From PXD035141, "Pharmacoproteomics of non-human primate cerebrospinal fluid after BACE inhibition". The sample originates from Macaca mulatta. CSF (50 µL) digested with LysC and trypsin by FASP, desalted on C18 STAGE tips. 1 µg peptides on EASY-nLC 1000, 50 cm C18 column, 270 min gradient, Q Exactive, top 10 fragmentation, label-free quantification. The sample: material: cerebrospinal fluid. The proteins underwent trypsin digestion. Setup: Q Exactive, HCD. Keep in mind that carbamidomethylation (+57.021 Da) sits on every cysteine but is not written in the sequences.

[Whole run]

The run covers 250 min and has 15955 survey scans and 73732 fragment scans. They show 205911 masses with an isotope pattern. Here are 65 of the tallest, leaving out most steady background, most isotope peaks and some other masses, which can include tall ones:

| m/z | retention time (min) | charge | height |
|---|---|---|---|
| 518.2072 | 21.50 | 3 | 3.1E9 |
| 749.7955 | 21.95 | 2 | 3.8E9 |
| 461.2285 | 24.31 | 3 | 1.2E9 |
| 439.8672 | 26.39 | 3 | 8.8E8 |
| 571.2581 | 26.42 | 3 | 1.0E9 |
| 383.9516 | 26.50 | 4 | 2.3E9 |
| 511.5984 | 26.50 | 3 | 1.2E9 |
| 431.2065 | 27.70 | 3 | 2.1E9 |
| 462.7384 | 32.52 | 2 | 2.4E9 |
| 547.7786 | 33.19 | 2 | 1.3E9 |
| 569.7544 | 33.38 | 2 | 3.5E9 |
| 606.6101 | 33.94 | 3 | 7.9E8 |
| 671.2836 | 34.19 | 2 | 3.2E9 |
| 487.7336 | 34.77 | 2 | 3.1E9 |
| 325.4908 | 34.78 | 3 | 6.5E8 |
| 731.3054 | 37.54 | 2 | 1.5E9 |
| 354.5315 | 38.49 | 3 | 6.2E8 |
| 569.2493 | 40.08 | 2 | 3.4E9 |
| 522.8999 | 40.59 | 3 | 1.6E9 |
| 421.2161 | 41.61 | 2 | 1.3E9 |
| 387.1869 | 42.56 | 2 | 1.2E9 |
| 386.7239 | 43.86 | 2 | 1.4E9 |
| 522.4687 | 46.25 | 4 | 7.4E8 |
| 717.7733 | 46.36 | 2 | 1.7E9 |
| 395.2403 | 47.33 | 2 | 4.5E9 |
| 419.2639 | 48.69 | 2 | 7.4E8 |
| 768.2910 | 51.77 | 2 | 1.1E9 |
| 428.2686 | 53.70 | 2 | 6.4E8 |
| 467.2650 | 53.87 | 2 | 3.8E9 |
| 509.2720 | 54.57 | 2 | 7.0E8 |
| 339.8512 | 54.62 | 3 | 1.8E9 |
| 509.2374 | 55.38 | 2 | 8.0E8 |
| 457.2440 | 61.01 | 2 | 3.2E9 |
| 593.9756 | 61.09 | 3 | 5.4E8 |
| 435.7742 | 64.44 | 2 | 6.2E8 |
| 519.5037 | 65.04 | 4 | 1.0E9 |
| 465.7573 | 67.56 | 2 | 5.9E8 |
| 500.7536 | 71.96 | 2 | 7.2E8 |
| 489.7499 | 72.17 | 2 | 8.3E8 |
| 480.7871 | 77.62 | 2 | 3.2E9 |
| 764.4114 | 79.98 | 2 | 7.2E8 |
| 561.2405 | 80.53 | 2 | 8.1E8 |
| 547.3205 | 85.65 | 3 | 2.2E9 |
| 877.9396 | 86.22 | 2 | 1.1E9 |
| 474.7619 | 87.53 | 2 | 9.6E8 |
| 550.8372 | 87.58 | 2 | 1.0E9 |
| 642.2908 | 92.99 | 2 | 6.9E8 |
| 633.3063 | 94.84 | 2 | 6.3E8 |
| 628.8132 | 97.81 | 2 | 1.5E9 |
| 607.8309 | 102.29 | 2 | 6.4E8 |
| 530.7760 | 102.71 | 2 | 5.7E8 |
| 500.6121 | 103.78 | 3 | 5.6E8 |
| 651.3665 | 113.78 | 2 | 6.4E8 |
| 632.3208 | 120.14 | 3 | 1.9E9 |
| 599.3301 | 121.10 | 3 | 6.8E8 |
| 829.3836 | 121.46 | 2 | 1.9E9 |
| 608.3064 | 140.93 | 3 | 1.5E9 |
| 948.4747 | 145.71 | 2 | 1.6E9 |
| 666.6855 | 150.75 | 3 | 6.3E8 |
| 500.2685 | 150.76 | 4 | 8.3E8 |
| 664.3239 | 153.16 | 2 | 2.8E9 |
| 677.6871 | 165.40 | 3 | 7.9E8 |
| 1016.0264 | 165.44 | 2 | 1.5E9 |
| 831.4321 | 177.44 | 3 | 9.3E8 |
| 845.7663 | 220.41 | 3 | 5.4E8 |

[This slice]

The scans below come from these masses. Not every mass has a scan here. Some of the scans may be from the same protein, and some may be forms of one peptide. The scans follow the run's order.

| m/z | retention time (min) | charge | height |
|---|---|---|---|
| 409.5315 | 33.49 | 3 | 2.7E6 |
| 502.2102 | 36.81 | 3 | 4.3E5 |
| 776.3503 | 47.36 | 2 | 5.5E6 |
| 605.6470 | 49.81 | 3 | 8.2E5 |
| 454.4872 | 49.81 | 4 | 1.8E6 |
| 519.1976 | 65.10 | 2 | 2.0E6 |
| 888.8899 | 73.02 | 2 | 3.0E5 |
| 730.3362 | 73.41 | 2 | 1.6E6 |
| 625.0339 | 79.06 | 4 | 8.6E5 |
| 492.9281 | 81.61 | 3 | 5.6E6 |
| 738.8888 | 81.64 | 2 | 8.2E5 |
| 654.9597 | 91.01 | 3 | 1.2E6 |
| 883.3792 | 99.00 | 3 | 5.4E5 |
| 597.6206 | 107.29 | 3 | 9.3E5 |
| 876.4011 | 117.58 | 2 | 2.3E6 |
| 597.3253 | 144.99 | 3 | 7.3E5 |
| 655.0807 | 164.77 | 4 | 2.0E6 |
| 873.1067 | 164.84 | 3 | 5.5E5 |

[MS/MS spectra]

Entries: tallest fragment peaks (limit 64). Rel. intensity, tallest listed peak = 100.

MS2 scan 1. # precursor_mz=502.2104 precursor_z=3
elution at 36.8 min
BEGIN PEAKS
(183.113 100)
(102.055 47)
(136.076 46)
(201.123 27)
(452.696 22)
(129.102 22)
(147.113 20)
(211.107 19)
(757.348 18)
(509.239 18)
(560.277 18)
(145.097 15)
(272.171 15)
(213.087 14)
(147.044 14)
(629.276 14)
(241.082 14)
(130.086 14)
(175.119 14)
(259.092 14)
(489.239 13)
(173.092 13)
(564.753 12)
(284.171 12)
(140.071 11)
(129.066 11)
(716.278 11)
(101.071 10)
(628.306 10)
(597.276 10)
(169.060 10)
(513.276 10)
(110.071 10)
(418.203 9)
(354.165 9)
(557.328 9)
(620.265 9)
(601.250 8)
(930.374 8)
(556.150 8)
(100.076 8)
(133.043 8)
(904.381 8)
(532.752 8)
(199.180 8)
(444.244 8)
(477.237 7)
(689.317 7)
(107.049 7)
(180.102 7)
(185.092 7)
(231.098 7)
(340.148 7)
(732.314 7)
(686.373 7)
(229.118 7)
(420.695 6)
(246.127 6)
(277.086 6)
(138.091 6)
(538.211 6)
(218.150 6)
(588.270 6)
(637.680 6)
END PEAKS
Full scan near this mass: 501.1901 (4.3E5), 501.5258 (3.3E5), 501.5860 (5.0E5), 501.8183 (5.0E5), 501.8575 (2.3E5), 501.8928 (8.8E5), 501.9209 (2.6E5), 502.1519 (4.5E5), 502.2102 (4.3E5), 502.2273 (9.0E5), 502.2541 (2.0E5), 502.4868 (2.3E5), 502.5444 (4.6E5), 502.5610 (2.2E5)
Peptide: ATECLDVDECHR
How sure: 90%
Assignments: 102.055 = immonium E | 145.097 = a2 | 175.119 = y1 | 173.092 = b2 | 716.278 = y5 | 110.071 = immonium H | 601.250 = y4 | 930.374 = y7 | 133.043 = immonium C(cam) | 904.381 = b8

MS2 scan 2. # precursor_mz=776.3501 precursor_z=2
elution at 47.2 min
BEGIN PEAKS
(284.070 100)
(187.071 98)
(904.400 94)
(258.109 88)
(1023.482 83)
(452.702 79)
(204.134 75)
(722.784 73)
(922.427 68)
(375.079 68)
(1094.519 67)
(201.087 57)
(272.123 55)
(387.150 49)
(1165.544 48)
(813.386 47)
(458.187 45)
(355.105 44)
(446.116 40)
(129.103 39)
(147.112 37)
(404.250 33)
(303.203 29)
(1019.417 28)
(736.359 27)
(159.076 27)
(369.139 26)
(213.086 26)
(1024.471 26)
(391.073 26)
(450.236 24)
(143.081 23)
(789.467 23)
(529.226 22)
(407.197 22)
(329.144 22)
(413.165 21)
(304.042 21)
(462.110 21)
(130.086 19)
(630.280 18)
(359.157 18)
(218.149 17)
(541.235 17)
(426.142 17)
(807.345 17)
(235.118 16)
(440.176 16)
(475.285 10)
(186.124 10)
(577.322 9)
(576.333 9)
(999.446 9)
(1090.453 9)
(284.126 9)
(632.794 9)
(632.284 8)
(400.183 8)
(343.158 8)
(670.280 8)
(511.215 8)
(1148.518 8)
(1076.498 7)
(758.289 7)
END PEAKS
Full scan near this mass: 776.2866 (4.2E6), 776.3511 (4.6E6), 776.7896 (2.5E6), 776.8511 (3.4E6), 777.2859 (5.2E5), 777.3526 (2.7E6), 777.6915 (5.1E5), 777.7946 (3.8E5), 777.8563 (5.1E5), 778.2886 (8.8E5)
Peptide: DAAEAATGECTATVGK
How sure: 99%
Assignments: 187.071 = b2 | 258.109 = b3 | 1023.482 = y10 | 204.134 = y2 | 922.427 = y9 | 1094.519 = y11 | 201.087 = internal AE | 272.123 = internal AAE | 387.150 = b4 | 1165.544 = y12 | 458.187 = b5 | 129.103 = y1-H2O | 147.112 = y1 | 404.250 = y4 | 303.203 = y3 | 736.359 = y7 | 159.076 = a2 | 369.139 = b4-H2O | 143.081 = internal AA | 529.226 = b6 | 130.086 = y1-NH3 | 630.280 = b7 | 359.157 = a4 | 440.176 = b5-H2O | 475.285 = y5 | 186.124 = y2-H2O | 576.333 = y6 | 343.158 = internal AAEA | 511.215 = b6-H2O | 1148.518 = y12-NH3 | 1076.498 = y11-H2O

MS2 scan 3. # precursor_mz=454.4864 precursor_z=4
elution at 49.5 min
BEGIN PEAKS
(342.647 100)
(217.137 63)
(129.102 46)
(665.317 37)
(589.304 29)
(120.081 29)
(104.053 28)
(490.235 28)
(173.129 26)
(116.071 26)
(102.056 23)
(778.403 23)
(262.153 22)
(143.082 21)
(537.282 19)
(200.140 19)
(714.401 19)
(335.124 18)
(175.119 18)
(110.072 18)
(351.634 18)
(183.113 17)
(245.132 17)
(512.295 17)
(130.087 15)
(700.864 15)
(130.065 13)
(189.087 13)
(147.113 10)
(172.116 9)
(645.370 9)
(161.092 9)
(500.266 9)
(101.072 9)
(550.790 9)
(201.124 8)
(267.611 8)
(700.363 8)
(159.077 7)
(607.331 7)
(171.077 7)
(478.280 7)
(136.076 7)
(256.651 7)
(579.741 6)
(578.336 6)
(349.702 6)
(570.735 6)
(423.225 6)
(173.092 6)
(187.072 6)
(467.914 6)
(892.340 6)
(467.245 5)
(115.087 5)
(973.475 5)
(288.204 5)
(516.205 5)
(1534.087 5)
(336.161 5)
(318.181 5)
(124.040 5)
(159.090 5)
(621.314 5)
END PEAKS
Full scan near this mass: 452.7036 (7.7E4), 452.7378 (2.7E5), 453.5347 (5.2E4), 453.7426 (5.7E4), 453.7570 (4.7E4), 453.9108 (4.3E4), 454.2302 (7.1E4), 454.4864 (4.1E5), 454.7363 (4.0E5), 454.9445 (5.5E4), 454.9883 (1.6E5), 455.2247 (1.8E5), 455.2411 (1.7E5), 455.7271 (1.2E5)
Peptide: STQVGEIKEETTSHLR
How sure: 99%
Assignments: 102.056 = immonium E | 175.119 = y1 | 110.072 = immonium H | 512.295 = y4 | 189.087 = b2 | 161.092 = a2 | 500.266 = y13+++ | 101.072 = immonium Q | 550.790 = y9++ | 700.363 = y12++ | 607.331 = y10++ | 171.077 = b2-H2O | 256.651 = y4++ | 467.245 = y12+++ | 288.204 = y2

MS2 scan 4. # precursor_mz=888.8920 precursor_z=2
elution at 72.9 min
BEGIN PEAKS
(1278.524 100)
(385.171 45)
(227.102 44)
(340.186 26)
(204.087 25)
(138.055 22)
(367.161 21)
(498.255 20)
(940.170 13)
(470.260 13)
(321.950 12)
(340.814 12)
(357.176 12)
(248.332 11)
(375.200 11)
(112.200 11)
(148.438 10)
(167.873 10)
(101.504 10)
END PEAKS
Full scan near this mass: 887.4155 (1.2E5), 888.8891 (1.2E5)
Peptide: TGPEIPDSGPSSGMCQR via the M+1 peak
How sure: 60%
Assignments: 1278.524 = y12 | 385.171 = b4 | 227.102 = internal PE | 340.186 = internal PEI | 367.161 = b4-H2O | 498.255 = b5 | 470.260 = a5 | 357.176 = a4

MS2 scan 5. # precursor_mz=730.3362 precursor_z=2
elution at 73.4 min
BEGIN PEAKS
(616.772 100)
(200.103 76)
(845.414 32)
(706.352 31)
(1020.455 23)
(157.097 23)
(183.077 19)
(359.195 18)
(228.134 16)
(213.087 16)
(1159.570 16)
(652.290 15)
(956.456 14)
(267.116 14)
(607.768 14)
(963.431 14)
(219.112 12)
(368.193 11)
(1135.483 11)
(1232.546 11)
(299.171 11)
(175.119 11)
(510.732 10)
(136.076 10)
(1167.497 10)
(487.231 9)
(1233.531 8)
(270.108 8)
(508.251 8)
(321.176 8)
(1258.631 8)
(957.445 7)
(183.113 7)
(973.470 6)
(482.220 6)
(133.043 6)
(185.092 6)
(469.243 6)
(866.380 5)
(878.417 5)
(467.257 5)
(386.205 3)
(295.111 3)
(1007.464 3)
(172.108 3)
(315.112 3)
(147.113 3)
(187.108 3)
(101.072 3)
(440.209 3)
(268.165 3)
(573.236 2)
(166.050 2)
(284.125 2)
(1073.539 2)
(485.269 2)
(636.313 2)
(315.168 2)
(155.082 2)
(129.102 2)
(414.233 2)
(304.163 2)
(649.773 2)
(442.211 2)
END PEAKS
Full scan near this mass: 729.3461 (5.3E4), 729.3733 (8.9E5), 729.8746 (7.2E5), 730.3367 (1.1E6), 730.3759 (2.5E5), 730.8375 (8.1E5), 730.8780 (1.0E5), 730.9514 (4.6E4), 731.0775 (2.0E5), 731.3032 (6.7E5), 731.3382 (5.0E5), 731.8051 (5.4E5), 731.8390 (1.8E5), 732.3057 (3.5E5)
Peptide: VGAPDGPCPTGFER
How sure: 99%
Assignments: 616.772 = y11++ | 706.352 = y6 | 1020.455 = y9 | 157.097 = b2 | 228.134 = b3 | 213.087 = internal PD | 652.290 = y12++ | 607.768 = y11-H2O++ | 963.431 = y8 | 1135.483 = y10 | 1232.546 = y11 | 175.119 = y1 | 510.732 = y9++ | 270.108 = internal PDG | 508.251 = y4 | 482.220 = y8++ | 133.043 = immonium C(cam) | 185.092 = internal PD-CO | 866.380 = y7 | 315.112 = internal GPC | 440.209 = b5 | 284.125 = internal APD | 155.082 = internal GP | 129.102 = a2 | 304.163 = y2
Probably co-isolated: YMCENQDSISSK (2+), giving 147.113 = y1 | 295.111 = b2 | 321.176 = y3 | 878.417 = y8 | 1007.464 = y9 | 1167.497 = y10

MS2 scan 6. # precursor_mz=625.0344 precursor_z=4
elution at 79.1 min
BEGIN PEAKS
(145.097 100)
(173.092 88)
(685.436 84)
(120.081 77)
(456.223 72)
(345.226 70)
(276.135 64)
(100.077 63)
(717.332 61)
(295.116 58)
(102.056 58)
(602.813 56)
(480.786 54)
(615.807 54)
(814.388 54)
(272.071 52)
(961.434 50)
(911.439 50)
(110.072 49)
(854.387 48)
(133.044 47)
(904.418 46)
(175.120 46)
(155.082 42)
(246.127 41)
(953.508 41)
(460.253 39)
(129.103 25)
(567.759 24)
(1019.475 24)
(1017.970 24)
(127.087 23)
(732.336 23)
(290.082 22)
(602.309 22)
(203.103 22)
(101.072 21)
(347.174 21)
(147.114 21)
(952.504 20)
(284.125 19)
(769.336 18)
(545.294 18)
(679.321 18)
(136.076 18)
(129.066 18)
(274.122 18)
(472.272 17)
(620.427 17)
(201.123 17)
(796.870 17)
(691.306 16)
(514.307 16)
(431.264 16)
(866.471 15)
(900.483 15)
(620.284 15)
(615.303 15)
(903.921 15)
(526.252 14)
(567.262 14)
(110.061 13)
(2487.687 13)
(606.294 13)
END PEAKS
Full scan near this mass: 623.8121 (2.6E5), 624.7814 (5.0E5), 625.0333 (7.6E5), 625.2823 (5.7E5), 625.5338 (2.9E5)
Peptide: ATECLDVDECHRVPPPCDLGR via the M+1 peak
How sure: 99%
Assignments: 145.097 = a2 | 173.092 = b2 | 456.223 = y8++ | 345.226 = y3 | 717.332 = y6 | 102.056 = immonium E | 814.388 = y7 | 961.434 = y16++ | 911.439 = y8 | 110.072 = immonium H | 854.387 = y14++ | 133.044 = immonium C(cam) | 904.418 = y15++ 13C | 175.120 = y1 | 155.082 = b2-H2O | 460.253 = y4 | 1017.970 = y17++ | 732.336 = y18+++ | 284.125 = b3-H2O | 796.870 = y13++ | 620.284 = y5 | 903.921 = y15++

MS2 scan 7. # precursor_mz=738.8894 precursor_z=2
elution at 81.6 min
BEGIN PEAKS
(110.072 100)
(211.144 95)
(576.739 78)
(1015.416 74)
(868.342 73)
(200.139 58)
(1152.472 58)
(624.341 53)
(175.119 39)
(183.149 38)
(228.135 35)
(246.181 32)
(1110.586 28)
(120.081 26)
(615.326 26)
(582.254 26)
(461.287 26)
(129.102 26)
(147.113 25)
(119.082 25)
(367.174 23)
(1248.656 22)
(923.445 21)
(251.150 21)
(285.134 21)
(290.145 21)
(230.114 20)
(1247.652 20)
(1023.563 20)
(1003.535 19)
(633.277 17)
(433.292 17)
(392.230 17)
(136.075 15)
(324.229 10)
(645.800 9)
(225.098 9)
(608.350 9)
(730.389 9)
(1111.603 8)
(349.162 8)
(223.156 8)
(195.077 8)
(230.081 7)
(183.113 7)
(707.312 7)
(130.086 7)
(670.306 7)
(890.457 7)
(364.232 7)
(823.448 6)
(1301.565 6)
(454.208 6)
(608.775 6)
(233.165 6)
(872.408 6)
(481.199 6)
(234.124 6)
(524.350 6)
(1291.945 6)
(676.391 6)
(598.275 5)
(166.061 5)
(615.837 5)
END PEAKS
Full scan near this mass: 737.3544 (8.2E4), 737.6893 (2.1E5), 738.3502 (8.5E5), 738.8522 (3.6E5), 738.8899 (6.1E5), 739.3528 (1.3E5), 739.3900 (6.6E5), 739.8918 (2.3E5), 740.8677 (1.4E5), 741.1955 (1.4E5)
Peptide: TQHSSLFTLSEVK
How sure: 99%
Assignments: 110.072 = immonium H | 624.341 = y11++ | 246.181 = y2 | 1110.586 = y10 | 120.081 = immonium F | 615.326 = y11-H2O++ | 129.102 = y1-H2O | 147.113 = y1 | 367.174 = b3 | 1248.656 = y11 13C | 230.114 = b2 | 1247.652 = y11 | 1023.563 = y9 | 730.389 = precursor-NH3++ | 349.162 = b3-H2O | 130.086 = y1-NH3 | 823.448 = y7 | 454.208 = b4 | 676.391 = y6

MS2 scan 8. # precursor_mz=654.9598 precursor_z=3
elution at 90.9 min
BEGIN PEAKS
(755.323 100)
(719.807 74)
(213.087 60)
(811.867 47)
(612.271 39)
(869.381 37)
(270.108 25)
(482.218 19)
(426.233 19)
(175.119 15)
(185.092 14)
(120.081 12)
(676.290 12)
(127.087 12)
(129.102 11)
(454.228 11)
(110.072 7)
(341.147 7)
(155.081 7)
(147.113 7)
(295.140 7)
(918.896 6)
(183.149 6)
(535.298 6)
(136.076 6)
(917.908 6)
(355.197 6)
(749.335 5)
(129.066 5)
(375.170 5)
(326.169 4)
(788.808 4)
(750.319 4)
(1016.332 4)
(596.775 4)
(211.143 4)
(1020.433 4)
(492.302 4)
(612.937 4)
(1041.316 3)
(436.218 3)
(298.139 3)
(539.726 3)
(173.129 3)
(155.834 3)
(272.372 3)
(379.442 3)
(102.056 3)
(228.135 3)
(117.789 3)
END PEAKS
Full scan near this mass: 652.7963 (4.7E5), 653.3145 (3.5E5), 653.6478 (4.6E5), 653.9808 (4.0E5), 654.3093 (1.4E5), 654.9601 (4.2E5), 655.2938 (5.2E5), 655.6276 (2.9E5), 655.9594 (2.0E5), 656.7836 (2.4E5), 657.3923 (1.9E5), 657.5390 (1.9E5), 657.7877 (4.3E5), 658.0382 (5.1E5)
Peptide: AGPDLASCLDVDECRER
How sure: 99%
Assignments: 755.323 = y12++ | 719.807 = y11++ | 213.087 = internal PD | 811.867 = y13++ | 612.271 = y15+++ | 869.381 = y14++ | 270.108 = internal GPD | 482.218 = y7++ | 426.233 = a5 | 175.119 = y1 | 185.092 = internal PD-CO | 676.290 = y10++ | 127.087 = internal GP-CO | 454.228 = b5 | 341.147 = b4 | 155.081 = internal GP | 917.908 = y15++ | 749.335 = y5 | 129.066 = b2 | 375.170 = y5++ | 326.169 = internal PDL | 436.218 = b5-H2O | 539.726 = y8++ | 102.056 = immonium E

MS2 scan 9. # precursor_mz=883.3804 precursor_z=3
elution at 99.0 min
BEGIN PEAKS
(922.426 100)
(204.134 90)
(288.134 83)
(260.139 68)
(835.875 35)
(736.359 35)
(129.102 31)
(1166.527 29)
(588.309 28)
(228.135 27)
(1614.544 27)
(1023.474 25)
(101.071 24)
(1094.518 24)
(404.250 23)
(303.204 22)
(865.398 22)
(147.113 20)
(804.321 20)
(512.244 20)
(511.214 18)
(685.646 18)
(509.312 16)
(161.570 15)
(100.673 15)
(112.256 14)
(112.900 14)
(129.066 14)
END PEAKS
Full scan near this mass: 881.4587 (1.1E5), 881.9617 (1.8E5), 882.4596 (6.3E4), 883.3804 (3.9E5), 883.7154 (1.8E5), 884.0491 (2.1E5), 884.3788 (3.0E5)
Against scan 2, the neutral mass is about 1096.43 Da heavier. Shared peaks include scan 2's y1, y2, y3, y4, y7, y9, y10 and y11.
Peptide: TWQDCDYKDAAEAATGECTATVGK
How sure: 90%
Assignments: 922.426 = y9 | 204.134 = y2 | 288.134 = b2 | 260.139 = a2 | 736.359 = y7 | 129.102 = y1-H2O | 1023.474 = y10 | 101.071 = immonium Q | 1094.518 = y11 | 404.250 = y4 | 303.204 = y3 | 865.398 = y8 | 147.113 = y1 | 804.321 = b14-H2O++ | 512.244 = y10++

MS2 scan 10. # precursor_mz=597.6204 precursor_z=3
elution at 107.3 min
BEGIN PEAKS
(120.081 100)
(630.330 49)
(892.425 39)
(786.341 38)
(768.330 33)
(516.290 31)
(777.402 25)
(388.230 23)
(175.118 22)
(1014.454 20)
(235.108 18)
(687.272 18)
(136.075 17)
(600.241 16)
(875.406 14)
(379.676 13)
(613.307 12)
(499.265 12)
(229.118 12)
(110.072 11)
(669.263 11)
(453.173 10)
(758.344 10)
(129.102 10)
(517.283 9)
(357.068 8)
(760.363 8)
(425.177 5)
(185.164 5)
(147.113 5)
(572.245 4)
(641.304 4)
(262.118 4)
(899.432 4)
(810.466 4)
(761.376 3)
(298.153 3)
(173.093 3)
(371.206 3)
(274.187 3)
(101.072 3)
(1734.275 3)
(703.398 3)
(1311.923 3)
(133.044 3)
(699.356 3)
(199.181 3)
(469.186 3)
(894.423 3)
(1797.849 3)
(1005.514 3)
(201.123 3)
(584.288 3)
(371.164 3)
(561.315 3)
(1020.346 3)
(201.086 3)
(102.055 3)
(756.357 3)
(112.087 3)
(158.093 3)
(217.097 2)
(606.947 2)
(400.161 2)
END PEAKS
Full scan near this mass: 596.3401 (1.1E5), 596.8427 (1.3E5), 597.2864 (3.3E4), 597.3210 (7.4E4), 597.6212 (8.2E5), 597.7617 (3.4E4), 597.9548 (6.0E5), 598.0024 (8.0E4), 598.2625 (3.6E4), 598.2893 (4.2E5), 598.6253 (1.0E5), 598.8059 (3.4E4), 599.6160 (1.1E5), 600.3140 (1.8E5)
Peptide: AEDHFSVIDFNQNVR
How sure: 99%
Assignments: 120.081 = immonium F | 630.330 = y5 | 892.425 = y7 | 786.341 = b7 | 768.330 = b7-H2O | 516.290 = y4 | 777.402 = y6 | 388.230 = y3 | 175.118 = y1 | 1014.454 = b9 | 235.108 = internal FS | 687.272 = b6 | 600.241 = b5 | 875.406 = y7-NH3 | 613.307 = y5-NH3 | 499.265 = y4-NH3 | 229.118 = internal ID | 110.072 = immonium H | 669.263 = b6-H2O | 453.173 = b4 | 758.344 = a7 | 760.363 = y6-NH3 | 425.177 = a4 | 572.245 = a5 | 262.118 = internal FN | 899.432 = b8 | 173.093 = a2 | 371.206 = y3-NH3 | 274.187 = y2 | 101.072 = immonium Q | 1005.514 = y8 | 201.123 = internal ID-CO | 201.086 = b2 | 102.055 = immonium E | 112.087 = immonium R-NH3 | 158.093 = y1-NH3 | 217.097 = internal FS-H2O | 400.161 = internal DHF

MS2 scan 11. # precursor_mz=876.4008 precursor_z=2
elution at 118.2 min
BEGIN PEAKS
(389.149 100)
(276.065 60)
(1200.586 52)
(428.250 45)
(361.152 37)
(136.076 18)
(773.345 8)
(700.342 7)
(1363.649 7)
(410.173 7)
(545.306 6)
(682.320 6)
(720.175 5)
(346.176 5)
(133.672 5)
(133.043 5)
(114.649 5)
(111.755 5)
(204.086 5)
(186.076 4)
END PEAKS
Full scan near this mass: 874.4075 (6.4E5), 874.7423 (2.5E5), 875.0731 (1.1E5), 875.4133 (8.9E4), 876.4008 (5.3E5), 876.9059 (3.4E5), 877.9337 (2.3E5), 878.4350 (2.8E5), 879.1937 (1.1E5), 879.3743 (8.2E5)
Peptide: CDIYPGEDFVQPPSK
How sure: 90%
Assignments: 389.149 = b3 | 276.065 = b2 | 1200.586 = y11 | 428.250 = y4 | 361.152 = a3 | 136.076 = immonium Y | 1363.649 = y12 | 133.043 = a1

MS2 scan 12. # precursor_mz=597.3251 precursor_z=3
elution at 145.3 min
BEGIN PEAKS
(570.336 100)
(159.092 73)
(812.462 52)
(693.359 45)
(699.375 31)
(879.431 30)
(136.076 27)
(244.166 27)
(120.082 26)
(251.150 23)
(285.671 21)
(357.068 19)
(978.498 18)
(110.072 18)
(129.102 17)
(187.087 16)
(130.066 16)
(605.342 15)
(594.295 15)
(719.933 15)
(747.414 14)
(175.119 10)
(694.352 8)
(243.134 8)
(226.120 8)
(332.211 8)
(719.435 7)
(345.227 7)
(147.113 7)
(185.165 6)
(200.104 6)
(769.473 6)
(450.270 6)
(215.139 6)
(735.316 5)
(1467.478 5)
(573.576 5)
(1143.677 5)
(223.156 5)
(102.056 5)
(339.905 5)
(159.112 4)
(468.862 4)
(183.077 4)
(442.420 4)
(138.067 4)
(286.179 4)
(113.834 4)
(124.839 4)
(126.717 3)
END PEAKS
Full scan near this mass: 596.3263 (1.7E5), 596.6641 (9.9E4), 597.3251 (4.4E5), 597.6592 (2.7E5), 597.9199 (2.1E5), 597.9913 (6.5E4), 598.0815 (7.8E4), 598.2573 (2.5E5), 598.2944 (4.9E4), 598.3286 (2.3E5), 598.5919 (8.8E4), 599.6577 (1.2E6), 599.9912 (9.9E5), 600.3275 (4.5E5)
Peptide: HLEVDVWVIEPQGIR
How sure: 99%
Assignments: 570.336 = y5 | 159.092 = immonium W | 812.462 = y7 | 693.359 = b6 | 699.375 = y6 | 879.431 = b7 | 251.150 = b2 | 285.671 = y5++ | 978.498 = b8 | 110.072 = immonium H | 594.295 = b5 | 175.119 = y1 | 243.134 = internal LE | 226.120 = internal PQ | 345.227 = y3 | 215.139 = internal LE-CO | 223.156 = a2 | 102.056 = immonium E

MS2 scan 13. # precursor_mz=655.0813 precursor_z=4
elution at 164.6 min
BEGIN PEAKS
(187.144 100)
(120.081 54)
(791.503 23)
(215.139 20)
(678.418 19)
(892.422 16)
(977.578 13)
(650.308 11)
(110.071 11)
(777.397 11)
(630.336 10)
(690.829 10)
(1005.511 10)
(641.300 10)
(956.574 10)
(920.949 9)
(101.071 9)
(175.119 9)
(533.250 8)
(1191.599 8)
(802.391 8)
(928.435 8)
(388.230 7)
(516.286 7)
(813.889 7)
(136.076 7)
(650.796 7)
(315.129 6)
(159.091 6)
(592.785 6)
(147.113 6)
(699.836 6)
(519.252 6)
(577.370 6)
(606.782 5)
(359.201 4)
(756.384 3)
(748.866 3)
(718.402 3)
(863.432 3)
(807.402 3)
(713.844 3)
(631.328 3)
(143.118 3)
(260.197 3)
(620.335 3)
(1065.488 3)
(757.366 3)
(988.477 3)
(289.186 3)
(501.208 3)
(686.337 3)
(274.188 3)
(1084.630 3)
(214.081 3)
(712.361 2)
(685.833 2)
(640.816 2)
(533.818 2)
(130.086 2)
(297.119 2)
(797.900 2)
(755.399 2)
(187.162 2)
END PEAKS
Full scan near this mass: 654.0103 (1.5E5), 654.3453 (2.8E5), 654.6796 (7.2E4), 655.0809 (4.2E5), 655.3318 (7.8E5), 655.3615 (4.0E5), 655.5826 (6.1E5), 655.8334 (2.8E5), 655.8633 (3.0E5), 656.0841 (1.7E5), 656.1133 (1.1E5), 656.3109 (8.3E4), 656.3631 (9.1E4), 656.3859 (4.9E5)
Relative to scan 10, the neutral mass is about 826.46 Da heavier. Recurring here: scan 10's y1, y2, y3, y4, y5, y6, y7 and y8.
Peptide: TILDDLRAEDHFSVIDFNQNVR
How sure: 99%
Assignments: 187.144 = a2 | 120.081 = immonium F | 215.139 = b2 | 892.422 = y7 | 110.071 = immonium H | 777.397 = y6 | 630.336 = y5 | 1005.511 = y8 | 920.949 = b16++ | 101.071 = immonium Q | 175.119 = y1 | 1191.599 = y10 | 388.230 = y3 | 516.286 = y4 | 748.866 = b13-NH3++ | 863.432 = b15++ | 713.844 = b12++ | 757.366 = b13++ | 988.477 = y8-NH3 | 274.188 = y2 | 797.900 = b14-H2O++

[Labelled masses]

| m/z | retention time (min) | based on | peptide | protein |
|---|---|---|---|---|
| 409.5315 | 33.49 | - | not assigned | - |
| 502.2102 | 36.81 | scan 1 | ATECLDVDECHR | LTBP4 |
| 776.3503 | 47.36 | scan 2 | DAAEAATGECTATVGK | KNG1 |
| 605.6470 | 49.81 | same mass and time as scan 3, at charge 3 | STQVGEIKEETTSHLR | a variant or close relative of KNG1 |
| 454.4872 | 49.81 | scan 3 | STQVGEIKEETTSHLR | a variant or close relative of KNG1 |
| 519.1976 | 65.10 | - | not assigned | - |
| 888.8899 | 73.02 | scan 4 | TGPEIPDSGPSSGMCQR via the M+1 peak (uncertain) | LTBP4, if the peptide is right |
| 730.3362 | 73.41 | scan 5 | VGAPDGPCPTGFER | LTBP4 |
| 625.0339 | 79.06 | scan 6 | ATECLDVDECHRVPPPCDLGR via the M+1 peak | LTBP4 |
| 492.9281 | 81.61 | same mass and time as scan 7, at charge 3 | TQHSSLFTLSEVK | KNG1 |
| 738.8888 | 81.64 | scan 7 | TQHSSLFTLSEVK | KNG1 |
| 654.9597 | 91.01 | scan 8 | AGPDLASCLDVDECRER | LTBP4 |
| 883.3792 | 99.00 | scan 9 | TWQDCDYKDAAEAATGECTATVGK | KNG1 |
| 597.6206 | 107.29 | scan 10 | AEDHFSVIDFNQNVR | Inter-alpha-trypsin inhibitor heavy chain 2 (G7N1J8) |
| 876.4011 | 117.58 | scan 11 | CDIYPGEDFVQPPSK | KNG1 |
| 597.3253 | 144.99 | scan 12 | HLEVDVWVIEPQGIR | Inter-alpha-trypsin inhibitor heavy chain 2 (G7N1J8) |
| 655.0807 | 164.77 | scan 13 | TILDDLRAEDHFSVIDFNQNVR | Inter-alpha-trypsin inhibitor heavy chain 2 (G7N1J8) |
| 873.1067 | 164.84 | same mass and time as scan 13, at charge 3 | TILDDLRAEDHFSVIDFNQNVR | Inter-alpha-trypsin inhibitor heavy chain 2 (G7N1J8) |

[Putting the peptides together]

- Scans 1, 5, 6 and 8: 4 peptides of Latent-transforming growth factor beta-binding protein 4 (LTBP4, F7H9U1). These scans cover residues 270-283, 557-577 and 885-901 of its 1557 residues. Scan 4 may belong here too.
- Scans 2, 3, 7, 9 and 11: 5 peptides of Cystatin kininogen-type domain-containing protein (KNG1, G7MK69) or of its close relatives.
- Scans 10, 12 and 13: 3 peptides of Inter-alpha-trypsin inhibitor heavy chain 2 (EGK_19441, G7N1J8). These scans cover residues 208-222 and 335-356 of its 947 residues.